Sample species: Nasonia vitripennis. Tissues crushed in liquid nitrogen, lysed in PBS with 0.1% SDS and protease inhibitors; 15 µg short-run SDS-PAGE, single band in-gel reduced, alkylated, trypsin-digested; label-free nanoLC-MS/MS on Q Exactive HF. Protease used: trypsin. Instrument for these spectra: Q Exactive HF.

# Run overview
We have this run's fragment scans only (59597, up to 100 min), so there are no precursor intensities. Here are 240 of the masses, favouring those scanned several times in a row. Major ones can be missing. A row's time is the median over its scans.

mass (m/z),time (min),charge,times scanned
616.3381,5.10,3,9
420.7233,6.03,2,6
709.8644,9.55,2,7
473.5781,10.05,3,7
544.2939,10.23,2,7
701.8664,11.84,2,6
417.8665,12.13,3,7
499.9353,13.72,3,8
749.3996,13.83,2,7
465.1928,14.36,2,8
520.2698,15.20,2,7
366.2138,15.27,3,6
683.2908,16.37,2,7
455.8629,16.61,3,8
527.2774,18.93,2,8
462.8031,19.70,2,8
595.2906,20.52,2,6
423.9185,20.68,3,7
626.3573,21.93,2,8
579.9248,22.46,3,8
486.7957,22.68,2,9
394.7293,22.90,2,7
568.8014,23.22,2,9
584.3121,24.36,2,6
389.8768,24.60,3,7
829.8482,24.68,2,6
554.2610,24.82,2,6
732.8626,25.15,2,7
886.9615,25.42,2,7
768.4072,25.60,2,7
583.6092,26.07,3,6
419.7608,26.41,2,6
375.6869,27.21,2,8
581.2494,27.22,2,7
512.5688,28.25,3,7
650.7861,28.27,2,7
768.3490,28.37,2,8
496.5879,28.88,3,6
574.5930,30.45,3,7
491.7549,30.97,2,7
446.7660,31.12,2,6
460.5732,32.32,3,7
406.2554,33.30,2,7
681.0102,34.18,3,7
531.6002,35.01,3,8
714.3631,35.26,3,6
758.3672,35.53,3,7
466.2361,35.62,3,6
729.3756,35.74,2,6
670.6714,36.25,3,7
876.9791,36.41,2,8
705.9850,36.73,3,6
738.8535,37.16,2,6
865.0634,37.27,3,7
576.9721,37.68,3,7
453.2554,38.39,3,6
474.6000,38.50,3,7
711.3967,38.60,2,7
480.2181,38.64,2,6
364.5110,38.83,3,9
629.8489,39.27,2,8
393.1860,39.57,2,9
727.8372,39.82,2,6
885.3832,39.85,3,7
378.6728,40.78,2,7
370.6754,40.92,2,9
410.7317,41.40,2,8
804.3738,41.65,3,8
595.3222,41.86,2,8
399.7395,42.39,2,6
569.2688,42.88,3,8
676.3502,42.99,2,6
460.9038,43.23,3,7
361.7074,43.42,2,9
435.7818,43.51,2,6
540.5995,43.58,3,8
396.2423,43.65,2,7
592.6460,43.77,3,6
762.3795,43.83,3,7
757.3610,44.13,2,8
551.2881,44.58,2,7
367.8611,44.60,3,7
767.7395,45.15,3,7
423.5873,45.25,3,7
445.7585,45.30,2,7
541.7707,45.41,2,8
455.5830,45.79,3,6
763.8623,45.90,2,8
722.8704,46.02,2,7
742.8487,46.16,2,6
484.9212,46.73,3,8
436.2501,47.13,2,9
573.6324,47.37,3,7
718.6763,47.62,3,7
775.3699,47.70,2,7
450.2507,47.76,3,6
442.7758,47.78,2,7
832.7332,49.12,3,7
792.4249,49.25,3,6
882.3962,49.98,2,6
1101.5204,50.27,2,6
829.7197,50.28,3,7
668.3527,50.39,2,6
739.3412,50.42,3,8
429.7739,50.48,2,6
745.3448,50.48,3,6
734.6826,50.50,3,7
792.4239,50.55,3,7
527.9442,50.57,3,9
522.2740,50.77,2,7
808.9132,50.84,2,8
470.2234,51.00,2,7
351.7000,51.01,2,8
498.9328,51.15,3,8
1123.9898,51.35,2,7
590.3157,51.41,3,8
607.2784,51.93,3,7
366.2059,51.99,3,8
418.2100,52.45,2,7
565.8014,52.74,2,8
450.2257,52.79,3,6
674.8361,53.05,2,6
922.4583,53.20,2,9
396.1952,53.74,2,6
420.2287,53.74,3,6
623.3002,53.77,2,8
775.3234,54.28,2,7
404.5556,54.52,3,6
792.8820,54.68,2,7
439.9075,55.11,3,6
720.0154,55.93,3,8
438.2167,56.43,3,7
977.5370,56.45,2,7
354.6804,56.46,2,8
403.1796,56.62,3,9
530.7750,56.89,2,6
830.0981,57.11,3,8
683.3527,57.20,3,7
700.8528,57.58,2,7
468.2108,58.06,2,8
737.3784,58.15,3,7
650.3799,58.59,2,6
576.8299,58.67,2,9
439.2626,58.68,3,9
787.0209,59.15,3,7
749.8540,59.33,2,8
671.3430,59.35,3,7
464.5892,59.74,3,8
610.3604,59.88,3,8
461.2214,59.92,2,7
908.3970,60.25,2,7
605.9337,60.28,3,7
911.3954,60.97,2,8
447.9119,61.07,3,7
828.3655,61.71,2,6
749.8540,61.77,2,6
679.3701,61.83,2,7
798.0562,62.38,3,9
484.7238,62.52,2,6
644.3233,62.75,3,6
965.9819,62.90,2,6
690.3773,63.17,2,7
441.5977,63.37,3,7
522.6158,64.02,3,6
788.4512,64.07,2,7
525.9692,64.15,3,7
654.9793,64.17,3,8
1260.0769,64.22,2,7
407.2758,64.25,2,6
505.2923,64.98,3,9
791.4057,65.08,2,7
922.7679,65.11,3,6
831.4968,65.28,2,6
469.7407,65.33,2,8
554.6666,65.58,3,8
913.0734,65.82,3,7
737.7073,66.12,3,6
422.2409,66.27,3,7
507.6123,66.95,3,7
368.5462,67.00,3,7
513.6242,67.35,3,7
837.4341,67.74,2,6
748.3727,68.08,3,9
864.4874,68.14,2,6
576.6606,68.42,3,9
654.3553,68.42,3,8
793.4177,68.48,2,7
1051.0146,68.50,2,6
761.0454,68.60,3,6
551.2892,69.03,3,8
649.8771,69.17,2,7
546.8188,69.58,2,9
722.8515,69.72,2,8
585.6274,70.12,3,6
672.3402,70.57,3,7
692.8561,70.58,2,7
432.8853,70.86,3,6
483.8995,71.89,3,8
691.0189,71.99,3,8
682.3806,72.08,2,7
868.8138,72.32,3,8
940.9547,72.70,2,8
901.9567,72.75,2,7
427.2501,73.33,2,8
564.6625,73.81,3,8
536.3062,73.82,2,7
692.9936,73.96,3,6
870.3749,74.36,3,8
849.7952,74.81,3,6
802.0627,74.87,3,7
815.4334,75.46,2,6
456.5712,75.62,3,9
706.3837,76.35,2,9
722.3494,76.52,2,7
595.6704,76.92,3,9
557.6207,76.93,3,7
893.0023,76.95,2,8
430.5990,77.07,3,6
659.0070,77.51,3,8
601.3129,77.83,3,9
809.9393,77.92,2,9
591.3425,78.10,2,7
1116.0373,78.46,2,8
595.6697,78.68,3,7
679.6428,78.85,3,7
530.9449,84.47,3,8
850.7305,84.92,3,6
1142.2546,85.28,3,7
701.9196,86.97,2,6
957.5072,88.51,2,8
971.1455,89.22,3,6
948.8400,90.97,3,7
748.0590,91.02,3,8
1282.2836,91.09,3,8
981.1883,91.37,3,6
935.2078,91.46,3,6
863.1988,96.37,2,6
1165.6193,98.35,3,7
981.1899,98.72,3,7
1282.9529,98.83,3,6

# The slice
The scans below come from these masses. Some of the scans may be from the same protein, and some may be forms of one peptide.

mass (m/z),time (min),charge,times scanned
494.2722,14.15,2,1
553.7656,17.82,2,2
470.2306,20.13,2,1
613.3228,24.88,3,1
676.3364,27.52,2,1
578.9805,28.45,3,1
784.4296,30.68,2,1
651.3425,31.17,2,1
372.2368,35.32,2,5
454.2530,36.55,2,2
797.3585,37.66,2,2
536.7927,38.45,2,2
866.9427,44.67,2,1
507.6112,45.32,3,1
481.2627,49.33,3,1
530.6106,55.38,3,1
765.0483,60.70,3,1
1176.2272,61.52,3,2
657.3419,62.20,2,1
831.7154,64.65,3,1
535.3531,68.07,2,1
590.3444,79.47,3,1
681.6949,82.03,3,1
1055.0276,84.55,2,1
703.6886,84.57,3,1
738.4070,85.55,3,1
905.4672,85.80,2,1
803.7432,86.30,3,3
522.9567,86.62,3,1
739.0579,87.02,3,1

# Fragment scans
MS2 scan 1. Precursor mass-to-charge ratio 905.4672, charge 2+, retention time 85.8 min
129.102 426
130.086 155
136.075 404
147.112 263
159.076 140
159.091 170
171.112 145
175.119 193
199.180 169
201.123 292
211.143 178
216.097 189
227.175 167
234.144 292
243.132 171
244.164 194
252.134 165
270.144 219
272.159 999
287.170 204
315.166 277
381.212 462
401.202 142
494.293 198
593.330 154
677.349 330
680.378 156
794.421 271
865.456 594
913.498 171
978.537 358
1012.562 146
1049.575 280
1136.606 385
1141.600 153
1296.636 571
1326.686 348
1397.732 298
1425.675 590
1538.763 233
Assigned peaks: y1 at 147.112, y2 at 234.144, y3 at 381.212, y4 at 494.293, y5 at 680.378, y6 at 794.421, y7 at 865.456, y8 at 978.537, y9 at 1049.575, y10 at 1136.606, y11 at 1296.636, y12 at 1425.675, y13 at 1538.763, b2 at 159.076, b3 at 272.159, y1-18 at 129.102, y1-17 at 130.086, a3 at 244.164, GI internal at 171.112, II-28 internal at 199.180, II internal at 227.175, IE internal at 243.132, imm. W at 159.091
Peptide: TGIIEC[Carbamidomethyl]SAIANWIFSK
Conf.: 99%
Other candidates: none
From: Nuclear cap-binding protein subunit 1 (100113558, A0A7M7H6K6)

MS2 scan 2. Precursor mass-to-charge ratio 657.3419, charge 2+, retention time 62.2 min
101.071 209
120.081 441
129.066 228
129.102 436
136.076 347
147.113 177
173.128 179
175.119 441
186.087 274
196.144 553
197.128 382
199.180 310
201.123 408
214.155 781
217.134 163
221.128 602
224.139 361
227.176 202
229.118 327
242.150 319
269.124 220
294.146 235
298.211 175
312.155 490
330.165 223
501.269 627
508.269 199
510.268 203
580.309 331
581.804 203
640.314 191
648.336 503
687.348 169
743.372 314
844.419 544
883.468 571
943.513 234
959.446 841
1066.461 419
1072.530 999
Assigned peaks: y1 at 175.119, y4 at 580.309, y5 at 743.372, y6 at 844.419, y7 at 959.446, y8 at 1072.530, b2 at 242.150, b2-18 at 224.139, a1 at 101.071, a2 at 214.155, parent-18(2+) at 648.336, II-28 internal at 199.180, ID-28 internal at 201.123, II internal at 227.176, ID internal at 229.118, IDT-18 internal at 312.155, IDT internal at 330.165, imm. Y at 136.076
Peptide: QIIDTYYLER
Conf.: 99%
Other candidates: none
From: Nuclear cap-binding protein subunit 1 (100113558, A0A7M7H6K6)

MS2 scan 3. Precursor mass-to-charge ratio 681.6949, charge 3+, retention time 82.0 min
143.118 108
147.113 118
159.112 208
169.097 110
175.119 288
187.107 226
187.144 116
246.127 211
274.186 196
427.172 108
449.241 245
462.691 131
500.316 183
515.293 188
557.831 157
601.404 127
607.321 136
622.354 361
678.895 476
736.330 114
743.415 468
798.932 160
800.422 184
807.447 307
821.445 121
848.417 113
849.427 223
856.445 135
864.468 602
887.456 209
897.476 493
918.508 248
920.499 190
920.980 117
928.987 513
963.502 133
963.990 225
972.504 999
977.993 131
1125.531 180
Assigned peaks: y1 at 175.119, y5 at 601.404, y8(2+) at 500.316, y9(2+) at 557.831, y10(2+) at 622.354, y11(2+) at 678.895, y12(2+) at 743.415, y13(2+) at 807.447, y14(2+) at 864.468, y15(2+) at 928.987, y16(2+) at 972.504, b2 at 187.107, y13-17(2+) at 798.932, y16-18(2+) at 963.502, y16-17(2+) at 963.990, b2-18 at 169.097, a2 at 159.112
Peptide: VSENQEIEDRLESLILR
Conf.: 99%
Other candidates: none
From: Nuclear cap-binding protein subunit 1 (100113558, A0A7M7H6K6)

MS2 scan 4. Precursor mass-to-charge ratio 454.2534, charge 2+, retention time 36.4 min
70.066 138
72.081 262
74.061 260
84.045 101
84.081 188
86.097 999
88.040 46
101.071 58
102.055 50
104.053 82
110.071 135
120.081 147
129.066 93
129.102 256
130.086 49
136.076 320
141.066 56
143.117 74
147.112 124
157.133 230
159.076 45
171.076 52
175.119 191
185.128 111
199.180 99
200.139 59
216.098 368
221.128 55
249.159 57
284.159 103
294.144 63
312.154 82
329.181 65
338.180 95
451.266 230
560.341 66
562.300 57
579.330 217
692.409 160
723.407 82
Assigned peaks: y1 at 175.119, y2 at 338.180, y3 at 451.266, y4 at 579.330, y5 at 692.409, b2 at 216.098, b3 at 329.181, y4-17 at 562.300, b3-17 at 312.154, a1 at 74.061, imm. Q-17 at 84.045, imm. L/I at 86.097, imm. Q at 101.071, imm. Y at 136.076
Peptide: TNIQLYR
Conf.: 99%
Other candidates: none
From: PX domain-containing protein (A0A7M7T7P7)

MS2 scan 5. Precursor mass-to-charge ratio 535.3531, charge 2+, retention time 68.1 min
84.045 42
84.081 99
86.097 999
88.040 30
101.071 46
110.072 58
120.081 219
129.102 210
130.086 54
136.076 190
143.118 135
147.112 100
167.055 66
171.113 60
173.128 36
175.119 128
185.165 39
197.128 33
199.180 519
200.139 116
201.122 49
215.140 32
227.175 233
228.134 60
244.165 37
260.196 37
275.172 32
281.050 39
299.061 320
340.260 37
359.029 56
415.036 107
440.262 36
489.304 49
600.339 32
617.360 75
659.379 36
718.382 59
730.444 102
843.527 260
Assigned peaks: y1 at 147.112, y2 at 275.172, y4 at 489.304, y5 at 617.360, y6 at 730.444, y7 at 843.527, b2 at 227.175, b3 at 340.260, y1-18 at 129.102, y1-17 at 130.086, y5-17 at 600.339, a2 at 199.180, TL-18 internal at 197.128, TL internal at 215.140, imm. Q-17 at 84.045, imm. K-17 at 84.081, imm. L/I at 86.097, imm. Q at 101.071
Peptide: LILLQTLQK
Conf.: 99%
Other candidates: none
From: CBP80/20-dependent translation initiation factor (A0A7M7PXA8)

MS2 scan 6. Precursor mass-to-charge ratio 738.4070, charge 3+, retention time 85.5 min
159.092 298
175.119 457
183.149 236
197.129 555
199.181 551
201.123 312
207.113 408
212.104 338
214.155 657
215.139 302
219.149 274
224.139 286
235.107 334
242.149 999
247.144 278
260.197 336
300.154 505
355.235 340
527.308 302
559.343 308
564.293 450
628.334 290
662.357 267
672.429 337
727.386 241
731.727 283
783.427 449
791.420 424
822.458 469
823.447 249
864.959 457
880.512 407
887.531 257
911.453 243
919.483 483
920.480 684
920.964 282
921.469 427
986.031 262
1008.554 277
Assigned peaks: y2 at 260.197, y7 at 880.512, y8 at 1008.554, y11(2+) at 662.357, y13(2+) at 783.427, y14(2+) at 864.959, b2 at 242.149, b3 at 355.235, y15-17(2+) at 920.480, b2-18 at 224.139, b5-18 at 628.334, b15-17(2+) at 911.453, a2 at 214.155, parent-18(3+) at 731.727
Peptide: QLIQYLEAMLQHQNQLIK picked at isotope +2
Conf.: 90%
Other candidates: none
From: PX domain-containing protein (A0A7M7T7P7)

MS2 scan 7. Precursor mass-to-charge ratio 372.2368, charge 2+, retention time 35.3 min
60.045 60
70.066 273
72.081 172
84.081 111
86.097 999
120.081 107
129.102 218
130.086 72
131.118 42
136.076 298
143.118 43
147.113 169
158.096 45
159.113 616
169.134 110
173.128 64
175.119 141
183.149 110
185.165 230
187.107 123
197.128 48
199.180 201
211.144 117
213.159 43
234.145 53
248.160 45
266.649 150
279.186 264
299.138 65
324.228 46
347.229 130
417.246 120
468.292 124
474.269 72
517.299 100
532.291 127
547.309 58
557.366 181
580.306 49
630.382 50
Assigned peaks: y1 at 147.113, y5 at 517.299, y6 at 630.382, y1-18 at 129.102, y1-17 at 130.086, a2 at 199.180, imm. K-17 at 84.081, imm. L/I at 86.097
Peptide: IIADALK
Conf.: 55%
Other candidates: LIADAIK (confidence 10%); LGAELIK (confidence 5%)
From: CD109 antigen (A0A7M7PZT5), if the peptide is right

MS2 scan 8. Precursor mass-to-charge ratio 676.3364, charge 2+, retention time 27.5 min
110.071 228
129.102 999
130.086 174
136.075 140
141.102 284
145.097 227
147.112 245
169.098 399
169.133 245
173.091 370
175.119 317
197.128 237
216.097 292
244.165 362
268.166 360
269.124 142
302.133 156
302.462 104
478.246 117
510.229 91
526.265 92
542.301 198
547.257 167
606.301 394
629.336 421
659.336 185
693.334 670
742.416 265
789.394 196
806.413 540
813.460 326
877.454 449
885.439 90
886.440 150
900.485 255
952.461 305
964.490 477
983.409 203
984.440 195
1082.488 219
Assigned peaks: y1 at 175.119, y4 at 478.246, y6 at 606.301, y7 at 693.334, y8 at 806.413, y9 at 877.454, y10 at 964.490, b2 at 173.091, b7 at 659.336, y6-64 at 542.301, y7-64 at 629.336, y8-64 at 742.416, y8-17 at 789.394, y9-64 at 813.460, y10-64 at 900.485, b3-18 at 269.124, a2 at 145.097, SGA internal at 216.097
Peptide: ATNTSALSGAGVM[Oxidation]R
Conf.: 99%
Other candidates: none
From: PX domain-containing protein (A0A7M7T7P7)

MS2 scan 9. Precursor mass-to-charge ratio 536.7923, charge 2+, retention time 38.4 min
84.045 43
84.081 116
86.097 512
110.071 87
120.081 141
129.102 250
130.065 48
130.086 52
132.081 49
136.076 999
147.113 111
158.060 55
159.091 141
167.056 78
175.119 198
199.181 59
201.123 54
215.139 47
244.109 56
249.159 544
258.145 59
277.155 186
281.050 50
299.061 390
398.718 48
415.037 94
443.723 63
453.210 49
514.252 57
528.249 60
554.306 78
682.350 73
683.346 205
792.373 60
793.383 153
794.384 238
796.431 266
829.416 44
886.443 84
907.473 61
Assigned peaks: y1 at 175.119, y4 at 554.306, y5 at 683.346, y6 at 796.431, y6(2+) at 398.718, b2 at 277.155, a2 at 249.159, imm. E-18 at 84.045, imm. L/I at 86.097, imm. H at 110.071, imm. Y at 136.076
Peptide: YLIEEHLR
Conf.: 99%
Other candidates: none
From: Nuclear cap-binding protein subunit 1 (100113558, A0A7M7H6K6)
Likely interfering peptide: WGFTKYDR [z=2] - b2 at 244.109, y3 at 453.210, y5 at 682.350, y6 at 829.416, y7 at 886.443

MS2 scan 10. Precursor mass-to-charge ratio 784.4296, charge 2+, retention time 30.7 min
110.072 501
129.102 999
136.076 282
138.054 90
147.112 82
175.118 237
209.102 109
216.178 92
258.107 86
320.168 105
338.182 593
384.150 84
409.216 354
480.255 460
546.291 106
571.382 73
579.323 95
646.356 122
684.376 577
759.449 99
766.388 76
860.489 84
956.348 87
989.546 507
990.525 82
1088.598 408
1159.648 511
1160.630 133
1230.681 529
Assigned peaks: y1 at 147.112, y5 at 646.356, y6 at 759.449, y7 at 860.489, y8 at 989.546, y9 at 1088.598, y10 at 1159.648, y11 at 1230.681, y12(2+) at 684.376, b3 at 338.182, b4 at 409.216, b5 at 480.255, b6 at 579.323, y1-18 at 129.102, b3-18 at 320.168, HA internal at 209.102, imm. H at 110.072
Peptide: SLHAAVETLTNQRK
Conf.: 99%
Other candidates: none
From: PX domain-containing protein (A0A7M7T7P7)

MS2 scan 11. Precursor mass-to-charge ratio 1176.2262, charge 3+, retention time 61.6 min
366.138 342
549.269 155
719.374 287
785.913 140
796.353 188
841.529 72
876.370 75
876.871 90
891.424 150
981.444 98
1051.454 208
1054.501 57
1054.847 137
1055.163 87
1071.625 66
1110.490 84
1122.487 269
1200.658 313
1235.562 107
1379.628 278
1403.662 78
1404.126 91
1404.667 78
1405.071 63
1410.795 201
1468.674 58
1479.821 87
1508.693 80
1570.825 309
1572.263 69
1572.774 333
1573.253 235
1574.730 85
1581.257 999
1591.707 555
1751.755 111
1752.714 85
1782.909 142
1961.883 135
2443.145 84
Assigned peaks: no assignments
Peptide: not identified

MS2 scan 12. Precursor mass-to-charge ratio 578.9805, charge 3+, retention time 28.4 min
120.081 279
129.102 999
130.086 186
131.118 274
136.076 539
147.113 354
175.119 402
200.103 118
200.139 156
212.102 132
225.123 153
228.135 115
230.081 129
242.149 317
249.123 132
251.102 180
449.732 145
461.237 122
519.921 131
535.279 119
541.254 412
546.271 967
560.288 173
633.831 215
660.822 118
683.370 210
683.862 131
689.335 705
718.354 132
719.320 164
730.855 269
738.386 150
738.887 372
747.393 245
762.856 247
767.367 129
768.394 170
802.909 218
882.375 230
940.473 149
Assigned peaks: y1 at 147.113, y6 at 768.394, y9(2+) at 560.288, y10(2+) at 633.831, y11(2+) at 683.370, y12(2+) at 747.393, b2 at 242.149, y1-18 at 129.102, y1-17 at 130.086, y12-18(2+) at 738.386, y12-17(2+) at 738.887, y13-17(2+) at 802.909, b2-17 at 225.123, imm. F at 120.081
Peptide: LQQVFLTHHEQVQK
Conf.: 90%
Other candidates: none
From: Nuclear cap-binding protein subunit 1 (100113558, A0A7M7H6K6)

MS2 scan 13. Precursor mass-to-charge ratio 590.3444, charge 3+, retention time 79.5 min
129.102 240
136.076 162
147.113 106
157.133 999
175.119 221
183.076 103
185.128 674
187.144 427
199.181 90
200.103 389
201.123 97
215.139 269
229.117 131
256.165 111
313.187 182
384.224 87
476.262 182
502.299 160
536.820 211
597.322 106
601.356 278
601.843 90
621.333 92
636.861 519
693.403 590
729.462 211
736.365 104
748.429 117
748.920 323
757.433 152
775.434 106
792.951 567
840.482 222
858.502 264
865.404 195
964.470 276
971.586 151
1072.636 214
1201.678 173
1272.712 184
Assigned peaks: y1 at 175.119, y4 at 502.299, y6 at 729.462, y7 at 858.502, y8 at 971.586, y9 at 1072.636, y9(2+) at 536.820, y10 at 1201.678, y11 at 1272.712, y11(2+) at 636.861, y12(2+) at 693.403, y13(2+) at 757.433, y14(2+) at 792.951, b2 at 185.128, b3 at 256.165, b4 at 384.224, y13-17(2+) at 748.920, a2 at 157.133, TL-28 internal at 187.144, AQ internal at 200.103, VE-28 internal at 201.123, TL internal at 215.139, VE internal at 229.117, LAQ internal at 313.187
Peptide: ALAQLAETLEKVEVVR
Conf.: 99%
Other candidates: none
From: PX domain-containing protein (A0A7M7T7P7)

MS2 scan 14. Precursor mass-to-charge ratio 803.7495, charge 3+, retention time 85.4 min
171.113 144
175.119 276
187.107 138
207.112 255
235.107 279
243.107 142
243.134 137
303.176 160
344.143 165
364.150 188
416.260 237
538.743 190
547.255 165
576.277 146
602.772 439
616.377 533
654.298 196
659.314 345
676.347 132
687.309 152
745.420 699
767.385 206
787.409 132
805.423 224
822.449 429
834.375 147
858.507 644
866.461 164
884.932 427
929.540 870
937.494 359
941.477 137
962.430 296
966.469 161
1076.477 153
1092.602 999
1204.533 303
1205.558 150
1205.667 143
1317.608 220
Assigned peaks: y1 at 175.119, y2 at 303.176, y3 at 416.260, y5 at 616.377, y6 at 745.420, y7 at 858.507, y8 at 929.540, y9 at 1092.602, b2 at 171.113, b6 at 687.309, b7 at 834.375, b8 at 962.430, b9 at 1076.477, b9(2+) at 538.743, b10 at 1204.533, b10(2+) at 602.772, b11 at 1317.608, b11(2+) at 659.314, VS internal at 187.107, YA-28 internal at 207.112, YA internal at 235.107, QN internal at 243.107, LE internal at 243.134
Peptide: AVSEHYFQNQLYALESLLQR
Conf.: 90%
Other candidates: none
From: Peptidase M13 N-terminal domain-containing protein (A0A7M7QV88)

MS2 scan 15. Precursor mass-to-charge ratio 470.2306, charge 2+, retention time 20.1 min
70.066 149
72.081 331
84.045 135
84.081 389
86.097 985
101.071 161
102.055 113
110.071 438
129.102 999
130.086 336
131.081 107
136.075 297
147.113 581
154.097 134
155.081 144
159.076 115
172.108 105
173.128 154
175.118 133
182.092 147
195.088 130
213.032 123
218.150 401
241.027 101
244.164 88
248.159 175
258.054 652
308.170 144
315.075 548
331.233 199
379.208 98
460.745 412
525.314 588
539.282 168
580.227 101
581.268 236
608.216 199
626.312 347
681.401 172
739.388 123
Assigned peaks: y1 at 175.118, y4 at 581.268, b2 at 159.076, a2 at 131.081, imm. E-18 at 84.045, imm. L/I at 86.097, imm. E at 102.055, imm. Y at 136.075
Peptide: ASSLYNER
Conf.: 65%
Other candidates: SANYANATK (confidence 5%)
More than one peptide fits the precursor and some of the fragments.
From: Peptidase M13 N-terminal domain-containing protein (A0A7M7QV88), if the peptide is right

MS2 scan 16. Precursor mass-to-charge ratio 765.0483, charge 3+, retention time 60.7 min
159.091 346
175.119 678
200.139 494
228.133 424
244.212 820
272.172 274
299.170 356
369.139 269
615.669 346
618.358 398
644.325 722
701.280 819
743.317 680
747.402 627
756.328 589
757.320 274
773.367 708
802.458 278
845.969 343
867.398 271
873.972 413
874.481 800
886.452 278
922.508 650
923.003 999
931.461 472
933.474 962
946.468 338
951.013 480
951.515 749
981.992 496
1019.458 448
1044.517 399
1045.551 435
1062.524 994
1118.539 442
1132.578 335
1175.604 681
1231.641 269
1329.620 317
Assigned peaks: y1 at 175.119, y5 at 618.358, y6 at 747.402, y7 at 933.474, y8 at 1062.524, y9 at 1175.604, y16(2+) at 931.461, y17(2+) at 981.992, b10 at 1019.458, b11 at 1118.539, y8-18 at 1044.517, imm. W at 159.091
Peptide: SDKTSQAATEVIEWESKVER
Conf.: 90%
Other candidates: none
From: PX domain-containing protein (A0A7M7T7P7)

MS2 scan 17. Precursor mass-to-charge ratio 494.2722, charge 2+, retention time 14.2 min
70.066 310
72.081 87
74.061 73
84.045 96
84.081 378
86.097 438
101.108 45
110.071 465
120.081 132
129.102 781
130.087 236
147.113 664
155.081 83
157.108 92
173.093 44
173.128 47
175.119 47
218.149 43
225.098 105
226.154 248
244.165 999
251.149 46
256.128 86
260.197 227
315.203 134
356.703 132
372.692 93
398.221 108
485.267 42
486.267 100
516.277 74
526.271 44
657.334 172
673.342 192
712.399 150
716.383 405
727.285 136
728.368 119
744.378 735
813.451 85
Assigned peaks: y1 at 147.113, y2 at 244.165, y3 at 315.203, b5 at 526.271, b6 at 673.342, b7 at 744.378, b7(2+) at 372.692, y1-18 at 129.102, y1-17 at 130.087, y2-18 at 226.154, a7 at 716.383, parent-18(2+) at 485.267, PG internal at 155.081, imm. P at 70.066, imm. Q-17 at 84.045, imm. K-17 at 84.081, imm. K at 101.108, imm. F at 120.081
Peptide: RPGQSFAPK
Conf.: 99%
Other candidates: none
From: CBP80/20-dependent translation initiation factor (A0A7M7PXA8)

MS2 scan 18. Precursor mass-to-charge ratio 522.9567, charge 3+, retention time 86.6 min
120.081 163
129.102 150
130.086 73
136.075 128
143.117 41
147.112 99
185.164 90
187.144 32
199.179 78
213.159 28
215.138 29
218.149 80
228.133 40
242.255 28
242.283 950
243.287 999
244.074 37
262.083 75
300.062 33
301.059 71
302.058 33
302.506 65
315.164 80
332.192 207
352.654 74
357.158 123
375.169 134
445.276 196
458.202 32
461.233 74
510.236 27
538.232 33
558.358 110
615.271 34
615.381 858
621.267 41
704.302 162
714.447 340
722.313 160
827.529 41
Assigned peaks: y1 at 147.112, y2 at 218.149, y3 at 332.192, y4 at 445.276, y5 at 558.358, y6 at 615.381, y7 at 714.447, y8 at 827.529, b2 at 262.083, b3 at 375.169, b4 at 538.232, y1-18 at 129.102, y1-17 at 130.086, y3-17 at 315.164, b2-18 at 244.074, b3-18 at 357.158, b5-18 at 621.267, b6-18 at 722.313, a4 at 510.236, LV-28 internal at 185.164, TI-28 internal at 187.144, LV internal at 213.159, TI internal at 215.138, LN internal at 228.133, imm. Y at 136.075
Peptide: C[Carbamidomethyl]TIYTTLVGLLNAK
Conf.: 99%
Other candidates: none
From: Nuclear cap-binding protein subunit 1 (100113558, A0A7M7H6K6)

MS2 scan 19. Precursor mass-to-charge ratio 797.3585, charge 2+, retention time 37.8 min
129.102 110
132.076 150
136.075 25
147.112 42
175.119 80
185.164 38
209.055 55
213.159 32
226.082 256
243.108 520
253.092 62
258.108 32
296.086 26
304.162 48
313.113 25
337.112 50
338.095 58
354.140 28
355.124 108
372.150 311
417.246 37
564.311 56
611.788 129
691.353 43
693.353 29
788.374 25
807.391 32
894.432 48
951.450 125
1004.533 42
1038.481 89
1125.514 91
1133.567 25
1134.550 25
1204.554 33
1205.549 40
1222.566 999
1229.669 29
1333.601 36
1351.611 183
Assigned peaks: y1 at 175.119, y2 at 304.162, y3 at 417.246, y4 at 564.311, y5 at 693.353, y6 at 807.391, y7 at 894.432, y8 at 951.450, y9 at 1038.481, y10 at 1125.514, y11 at 1222.566, y11(2+) at 611.788, y12 at 1351.611, b2 at 243.108, b3 at 372.150, y11-18 at 1204.554, y11-17 at 1205.549, y12-18 at 1333.601, b2-17 at 226.082, b3-18 at 354.140, b3-17 at 355.124, QE internal at 258.108
Peptide: NQEPSSGSNEFLER
Conf.: 99%
Other candidates: none
From: PX domain-containing protein (A0A7M7T7P7)

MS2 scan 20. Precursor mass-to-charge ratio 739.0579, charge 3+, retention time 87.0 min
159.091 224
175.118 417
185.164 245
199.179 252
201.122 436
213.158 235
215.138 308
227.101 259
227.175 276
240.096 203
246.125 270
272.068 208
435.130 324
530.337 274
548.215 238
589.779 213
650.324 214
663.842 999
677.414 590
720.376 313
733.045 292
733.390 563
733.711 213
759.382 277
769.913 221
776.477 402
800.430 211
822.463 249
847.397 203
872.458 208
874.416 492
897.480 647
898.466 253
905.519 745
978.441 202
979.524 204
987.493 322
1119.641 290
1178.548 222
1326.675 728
Assigned peaks: y1 at 175.118, y4 at 530.337, y5 at 677.414, y6 at 776.477, y7 at 905.519, y9 at 1119.641, b2-18 at 240.096, b7-18 at 847.397, b8-18 at 978.441, b10-18 at 1178.548, b10-18(2+) at 589.779, parent-17(3+) at 733.045
Peptide: EQELDHLMVTIEVFLNKR picked at isotope +1
Conf.: 90%
Other candidates: none
From: Nuclear cap-binding protein subunit 1 (100113558, A0A7M7H6K6)

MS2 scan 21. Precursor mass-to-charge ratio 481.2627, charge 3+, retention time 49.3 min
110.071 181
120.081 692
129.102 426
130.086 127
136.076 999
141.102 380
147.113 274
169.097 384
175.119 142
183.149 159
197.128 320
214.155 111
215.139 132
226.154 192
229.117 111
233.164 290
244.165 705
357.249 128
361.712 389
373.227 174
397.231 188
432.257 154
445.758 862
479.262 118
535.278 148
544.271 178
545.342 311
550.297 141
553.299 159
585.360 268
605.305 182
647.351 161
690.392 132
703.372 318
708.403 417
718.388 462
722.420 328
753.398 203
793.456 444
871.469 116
Assigned peaks: y1 at 147.113, y3 at 432.257, y4 at 545.342, y5 at 708.403, y6 at 871.469, y8(2+) at 544.271, y1-18 at 129.102, y1-17 at 130.086, y5-18 at 690.392, b5-18 at 553.299, a2 at 214.155, imm. Y at 136.076
Peptide: QIIDTYYLERK
Conf.: 99%
Other candidates: none
From: Nuclear cap-binding protein subunit 1 (100113558, A0A7M7H6K6)

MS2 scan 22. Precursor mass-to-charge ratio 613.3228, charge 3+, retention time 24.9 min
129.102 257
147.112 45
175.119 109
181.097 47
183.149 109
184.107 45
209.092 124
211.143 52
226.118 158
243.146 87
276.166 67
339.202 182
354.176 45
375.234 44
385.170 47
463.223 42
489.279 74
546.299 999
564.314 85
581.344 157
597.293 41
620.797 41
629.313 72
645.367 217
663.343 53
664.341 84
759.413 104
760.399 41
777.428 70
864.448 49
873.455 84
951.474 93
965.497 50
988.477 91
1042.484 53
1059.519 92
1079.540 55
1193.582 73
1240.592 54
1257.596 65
Assigned peaks: y1 at 175.119, y2 at 276.166, y3 at 375.234, y4 at 489.279, y5 at 546.299, y6 at 645.367, y7 at 759.413, y8 at 873.455, y9 at 988.477, y10 at 1059.519, y12 at 1257.596, y12(2+) at 629.313, b2 at 243.146, b5 at 581.344, b9 at 965.497, b10 at 1079.540, b11 at 1193.582, b11(2+) at 597.293, y10-17 at 1042.484, y12-17 at 1240.592, y12-17(2+) at 620.797, b2-17 at 226.118, b5-17 at 564.314, PI-28 internal at 183.149, PI internal at 211.143, PIQ internal at 339.202, PTAD internal at 385.170
Peptide: NKPIQPTADNNVGNVTR
Conf.: 98%
Other candidates: none
From: CBP80/20-dependent translation initiation factor (A0A7M7PXA8)

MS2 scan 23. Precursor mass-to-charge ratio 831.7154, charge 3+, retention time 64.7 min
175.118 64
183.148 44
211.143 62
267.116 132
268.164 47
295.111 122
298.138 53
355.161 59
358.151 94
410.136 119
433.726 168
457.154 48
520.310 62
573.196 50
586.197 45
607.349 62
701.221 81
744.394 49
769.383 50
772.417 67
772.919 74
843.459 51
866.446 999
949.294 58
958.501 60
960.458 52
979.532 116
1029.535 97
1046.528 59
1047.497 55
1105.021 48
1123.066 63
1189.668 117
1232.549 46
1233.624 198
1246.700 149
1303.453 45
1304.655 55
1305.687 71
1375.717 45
Assigned peaks: y1 at 175.118, y7 at 769.383, y8 at 866.446, y8(2+) at 433.726, y9 at 979.532, y11 at 1189.668, y12 at 1246.700, y13 at 1375.717, y15(2+) at 772.417, y18(2+) at 960.458, b2 at 295.111, b3 at 410.136, b4 at 573.196, b7 at 949.294, b11 at 1303.453, a2 at 267.116, PL-28 internal at 183.148, PL internal at 211.143, GPL internal at 268.164, PAE internal at 298.138, PAEG internal at 355.161, y15(2+) 13C at 772.919
Peptide: M[Oxidation]FDYTDC[Carbamidomethyl]PAEGPLLPGSHAIER picked at isotope +1
Conf.: 99%
Other candidates: none
From: Nuclear cap-binding protein subunit 1 (100113558, A0A7M7H6K6)

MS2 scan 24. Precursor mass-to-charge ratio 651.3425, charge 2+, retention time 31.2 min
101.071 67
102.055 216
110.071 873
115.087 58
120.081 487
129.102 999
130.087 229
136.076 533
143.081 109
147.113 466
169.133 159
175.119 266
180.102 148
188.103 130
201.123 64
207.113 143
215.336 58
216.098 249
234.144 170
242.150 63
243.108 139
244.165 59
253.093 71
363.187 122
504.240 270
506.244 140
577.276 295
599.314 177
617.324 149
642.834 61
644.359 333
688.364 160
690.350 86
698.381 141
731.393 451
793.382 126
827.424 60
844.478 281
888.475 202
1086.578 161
Assigned peaks: y1 at 147.113, y2 at 234.144, y3 at 363.187, y6 at 644.359, y7 at 731.393, y8 at 844.478, y10 at 1086.578, b2 at 216.098, y1-18 at 129.102, y1-17 at 130.087, a2 at 188.103, imm. Q at 101.071, imm. E at 102.055
Peptide: NTNQLSPAIESK
Conf.: 90%
Other candidates: none
From: CD109 antigen (A0A7M7PZT5)
Likely interfering peptide: GNNESLAIGAGDGK [z=2] - y6 at 504.240, y7 at 617.324, y8 at 688.364, y10 at 888.475

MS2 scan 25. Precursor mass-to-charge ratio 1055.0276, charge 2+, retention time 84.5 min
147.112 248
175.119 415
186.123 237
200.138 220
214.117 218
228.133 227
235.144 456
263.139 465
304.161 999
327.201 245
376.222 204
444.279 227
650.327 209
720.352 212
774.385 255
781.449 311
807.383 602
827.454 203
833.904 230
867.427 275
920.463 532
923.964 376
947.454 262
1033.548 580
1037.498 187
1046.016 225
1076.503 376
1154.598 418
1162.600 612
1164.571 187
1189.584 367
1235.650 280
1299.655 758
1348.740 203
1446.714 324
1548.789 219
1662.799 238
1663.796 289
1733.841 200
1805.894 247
Assigned peaks: y1 at 175.119, y2 at 304.161, y6 at 720.352, y7 at 807.383, y8 at 920.463, y9 at 1033.548, y10 at 1162.600, y11 at 1299.655, y11(2+) at 650.327, y12 at 1446.714, y13(2+) at 774.385, y14 at 1662.799, y15 at 1733.841, y15(2+) at 867.427, y16(2+) at 923.964, b2 at 263.139, b3 at 376.222, b8 at 947.454, b9 at 1076.503, b10 at 1189.584, b16 at 1805.894, a2 at 235.144, parent-18(2+) at 1046.016, y14 13C at 1663.796
Peptide: YVLADTFHEILSSTIDER
Conf.: 99%
Other candidates: none
From: Peptidase M13 N-terminal domain-containing protein (A0A7M7QV88)

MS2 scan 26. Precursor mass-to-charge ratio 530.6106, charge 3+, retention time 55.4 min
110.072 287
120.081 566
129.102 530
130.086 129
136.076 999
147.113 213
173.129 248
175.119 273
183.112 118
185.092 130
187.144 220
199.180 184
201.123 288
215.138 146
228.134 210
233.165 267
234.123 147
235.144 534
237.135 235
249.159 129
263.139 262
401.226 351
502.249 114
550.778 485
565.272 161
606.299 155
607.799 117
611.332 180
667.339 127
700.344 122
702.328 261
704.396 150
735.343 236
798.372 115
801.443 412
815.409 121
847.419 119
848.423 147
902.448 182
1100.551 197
Assigned peaks: y1 at 175.119, y4 at 565.272, y5 at 702.328, y6 at 815.409, y7 at 902.448, y8(2+) at 502.249, y9 at 1100.551, y9(2+) at 550.778, y10(2+) at 607.799, b2 at 263.139, a2 at 235.144, SI-28 internal at 173.129, SI-18 internal at 183.112, SI internal at 201.123, LN internal at 228.134, imm. H at 110.072, imm. F at 120.081, imm. Y at 136.076
Peptide: VYLNPTSIHFENR
Conf.: 90%
Other candidates: none
From: Uncharacterized protein (A0A7M7H2C1)

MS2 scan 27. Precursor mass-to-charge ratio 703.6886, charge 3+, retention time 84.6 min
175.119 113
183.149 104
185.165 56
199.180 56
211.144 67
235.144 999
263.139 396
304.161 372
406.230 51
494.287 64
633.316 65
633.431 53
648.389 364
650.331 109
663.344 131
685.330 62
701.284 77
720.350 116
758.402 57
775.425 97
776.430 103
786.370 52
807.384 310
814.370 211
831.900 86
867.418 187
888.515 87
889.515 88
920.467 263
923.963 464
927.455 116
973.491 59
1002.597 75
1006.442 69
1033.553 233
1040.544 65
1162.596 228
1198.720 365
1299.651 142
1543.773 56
Same neutral mass as scan 25, in a different charge state and at about the same time. The peaks in common include that scan's y7, y8, y9, y10, y11, y11(2+), y15(2+) and y16(2+).
Assigned peaks: y1 at 175.119, y2 at 304.161, y5 at 633.316, y6 at 720.350, y7 at 807.384, y8 at 920.467, y9 at 1033.553, y10 at 1162.596, y11 at 1299.651, y11(2+) at 650.331, y14(2+) at 831.900, y15(2+) at 867.418, y16(2+) at 923.963, y17(2+) at 973.491, b2 at 263.139, a2 at 235.144
Peptide: YVLADTFHEILSSTIDER
Conf.: 99%
Other candidates: none
From: Peptidase M13 N-terminal domain-containing protein (A0A7M7QV88)

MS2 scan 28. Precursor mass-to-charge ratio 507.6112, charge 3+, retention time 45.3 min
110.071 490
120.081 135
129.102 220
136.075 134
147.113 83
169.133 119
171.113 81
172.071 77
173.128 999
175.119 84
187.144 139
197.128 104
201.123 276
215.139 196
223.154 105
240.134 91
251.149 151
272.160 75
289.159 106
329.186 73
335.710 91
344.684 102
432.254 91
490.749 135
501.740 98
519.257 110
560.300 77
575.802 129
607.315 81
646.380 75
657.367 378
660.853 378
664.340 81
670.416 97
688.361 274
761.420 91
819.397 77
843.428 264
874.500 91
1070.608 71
Assigned peaks: y1 at 175.119, y4 at 432.254, y7 at 657.367, y7(2+) at 329.186, y9 at 843.428, y10(2+) at 490.749, y11(2+) at 519.257, y12(2+) at 575.802, y14(2+) at 660.853, b2 at 201.123, b3 at 272.160, a2 at 173.128, AV internal at 171.113, imm. H at 110.071
Peptide: SIAVLGHGEPGASLGR
Conf.: 99%
Other candidates: none
From: PX domain-containing protein (A0A7M7T7P7)

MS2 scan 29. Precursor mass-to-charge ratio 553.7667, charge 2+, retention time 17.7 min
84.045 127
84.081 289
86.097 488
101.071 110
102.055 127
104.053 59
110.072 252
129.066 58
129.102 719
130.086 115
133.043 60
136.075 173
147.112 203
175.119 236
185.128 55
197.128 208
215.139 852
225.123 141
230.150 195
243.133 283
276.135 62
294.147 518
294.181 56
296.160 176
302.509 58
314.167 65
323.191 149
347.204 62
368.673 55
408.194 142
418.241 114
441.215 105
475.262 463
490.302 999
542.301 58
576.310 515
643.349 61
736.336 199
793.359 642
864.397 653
Assigned peaks: y1 at 175.119, y3 at 347.204, y4 at 418.241, y5 at 475.262, y6 at 576.310, y7 at 736.336, y7(2+) at 368.673, y8 at 793.359, y9 at 864.397, b2 at 243.133, b3 at 314.167, b2-18 at 225.123, b3-18 at 296.160, a1 at 102.055, a2 at 215.139, AG-28 internal at 101.071, AG internal at 129.066, LA internal at 185.128, imm. E-18 at 84.045, imm. L/I at 86.097, imm. C(cam) at 133.043
Peptide: ELAGC[Carbamidomethyl]TGATAR
Conf.: 99%
Other candidates: none
From: PX domain-containing protein (A0A7M7T7P7)

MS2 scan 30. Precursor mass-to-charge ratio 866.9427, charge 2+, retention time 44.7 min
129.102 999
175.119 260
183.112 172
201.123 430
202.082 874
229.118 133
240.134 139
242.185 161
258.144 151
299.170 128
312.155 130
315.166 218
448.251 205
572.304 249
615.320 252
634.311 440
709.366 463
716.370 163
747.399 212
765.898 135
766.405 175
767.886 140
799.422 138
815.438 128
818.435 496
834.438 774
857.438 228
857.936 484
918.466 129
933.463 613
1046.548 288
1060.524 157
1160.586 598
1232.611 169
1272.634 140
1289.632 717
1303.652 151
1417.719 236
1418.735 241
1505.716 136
Assigned peaks: y1 at 175.119, y4 at 448.251, y6 at 634.311, y7 at 747.399, y8 at 818.435, y9 at 933.463, y10 at 1046.548, y11 at 1160.586, y12 at 1289.632, y13 at 1417.719, y13(2+) at 709.366, y14(2+) at 765.898, b2 at 202.082, b3 at 315.166, b5 at 572.304, b7 at 799.422, parent-18(2+) at 857.438, parent-17(2+) at 857.936, LD-28 internal at 201.123, LD internal at 229.118, KE-18 internal at 240.134, IK internal at 242.185, KE internal at 258.144, y14(2+) 13C at 766.405
Peptide: SNIKENLDAIGESSVR picked at isotope +1
Conf.: 90%
Other candidates: none
From: Peptidase M13 N-terminal domain-containing protein (A0A7M7QV88)

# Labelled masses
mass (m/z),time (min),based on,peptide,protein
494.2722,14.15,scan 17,RPGQSFAPK,CBP80/20-dependent translation initiation factor (A0A7M7PXA8)
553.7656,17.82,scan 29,ELAGC[Carbamidomethyl]TGATAR,PX domain-containing protein (A0A7M7T7P7)
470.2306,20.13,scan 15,ASSLYNER (uncertain),"Peptidase M13 N-terminal domain-containing protein (A0A7M7QV88), if the peptide is right"
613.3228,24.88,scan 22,NKPIQPTADNNVGNVTR,CBP80/20-dependent translation initiation factor (A0A7M7PXA8)
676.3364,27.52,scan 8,ATNTSALSGAGVM[Oxidation]R,PX domain-containing protein (A0A7M7T7P7)
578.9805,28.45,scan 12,LQQVFLTHHEQVQK,Nuclear cap-binding protein subunit 1 (A0A7M7H6K6)
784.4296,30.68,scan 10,SLHAAVETLTNQRK,PX domain-containing protein (A0A7M7T7P7)
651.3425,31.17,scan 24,NTNQLSPAIESK,CD109 antigen (A0A7M7PZT5)
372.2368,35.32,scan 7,IIADALK (uncertain),"CD109 antigen (A0A7M7PZT5), if the peptide is right"
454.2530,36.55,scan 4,TNIQLYR,PX domain-containing protein (A0A7M7T7P7)
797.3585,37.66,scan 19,NQEPSSGSNEFLER,PX domain-containing protein (A0A7M7T7P7)
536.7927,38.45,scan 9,YLIEEHLR,Nuclear cap-binding protein subunit 1 (A0A7M7H6K6)
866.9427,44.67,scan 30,SNIKENLDAIGESSVR picked at isotope +1,Peptidase M13 N-terminal domain-containing protein (A0A7M7QV88)
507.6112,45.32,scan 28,SIAVLGHGEPGASLGR,PX domain-containing protein (A0A7M7T7P7)
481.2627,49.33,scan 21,QIIDTYYLERK,Nuclear cap-binding protein subunit 1 (A0A7M7H6K6)
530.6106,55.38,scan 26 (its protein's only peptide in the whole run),VYLNPTSIHFENR,Uncharacterized protein (A0A7M7H2C1) (rests on one peptide)
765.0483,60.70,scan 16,SDKTSQAATEVIEWESKVER,PX domain-containing protein (A0A7M7T7P7)
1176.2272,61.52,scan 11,unassigned,-
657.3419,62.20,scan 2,QIIDTYYLER,Nuclear cap-binding protein subunit 1 (A0A7M7H6K6)
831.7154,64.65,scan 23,M[Oxidation]FDYTDC[Carbamidomethyl]PAEGPLLPGSHAIER picked at isotope +1,Nuclear cap-binding protein subunit 1 (A0A7M7H6K6)
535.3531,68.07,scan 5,LILLQTLQK,CBP80/20-dependent translation initiation factor (A0A7M7PXA8)
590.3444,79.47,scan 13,ALAQLAETLEKVEVVR,PX domain-containing protein (A0A7M7T7P7)
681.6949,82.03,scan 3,VSENQEIEDRLESLILR,Nuclear cap-binding protein subunit 1 (A0A7M7H6K6)
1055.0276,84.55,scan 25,YVLADTFHEILSSTIDER,Peptidase M13 N-terminal domain-containing protein (A0A7M7QV88)
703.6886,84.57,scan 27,YVLADTFHEILSSTIDER,Peptidase M13 N-terminal domain-containing protein (A0A7M7QV88)
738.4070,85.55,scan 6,QLIQYLEAMLQHQNQLIK picked at isotope +2,PX domain-containing protein (A0A7M7T7P7)
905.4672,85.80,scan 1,TGIIEC[Carbamidomethyl]SAIANWIFSK,Nuclear cap-binding protein subunit 1 (A0A7M7H6K6)
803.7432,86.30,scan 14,AVSEHYFQNQLYALESLLQR,Peptidase M13 N-terminal domain-containing protein (A0A7M7QV88)
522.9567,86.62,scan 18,C[Carbamidomethyl]TIYTTLVGLLNAK,Nuclear cap-binding protein subunit 1 (A0A7M7H6K6)
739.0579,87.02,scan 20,EQELDHLMVTIEVFLNKR picked at isotope +1,Nuclear cap-binding protein subunit 1 (A0A7M7H6K6)

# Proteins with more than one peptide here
- Scans 1, 2, 3, 9, 12, 18, 20, 21 and 23: 9 peptides of Nuclear cap-binding protein subunit 1 (100113558, A0A7M7H6K6). These scans cover residues 23-39, 85-98, 191-208, 293-333, 611-626 and 748-761 of its 791 residues.
- Scans 4, 6, 8, 10, 13, 16, 19, 28 and 29: 9 peptides of PX domain-containing protein (A0A7M7T7P7). These scans cover residues 158-164, 216-229, 266-279, 318-374, 436-455 and 485-502 of its 515 residues.
- Scans 5, 17 and 22: 3 peptides of CBP80/20-dependent translation initiation factor (A0A7M7PXA8). These scans cover residues 21-29, 105-113 and 271-287 of its 370 residues.
- Scans 14, 25, 27 and 30: 3 peptides of Peptidase M13 N-terminal domain-containing protein (A0A7M7QV88). These scans cover residues 104-121, 411-426 and 465-484 of its 691 residues. Scan 15 may belong here too.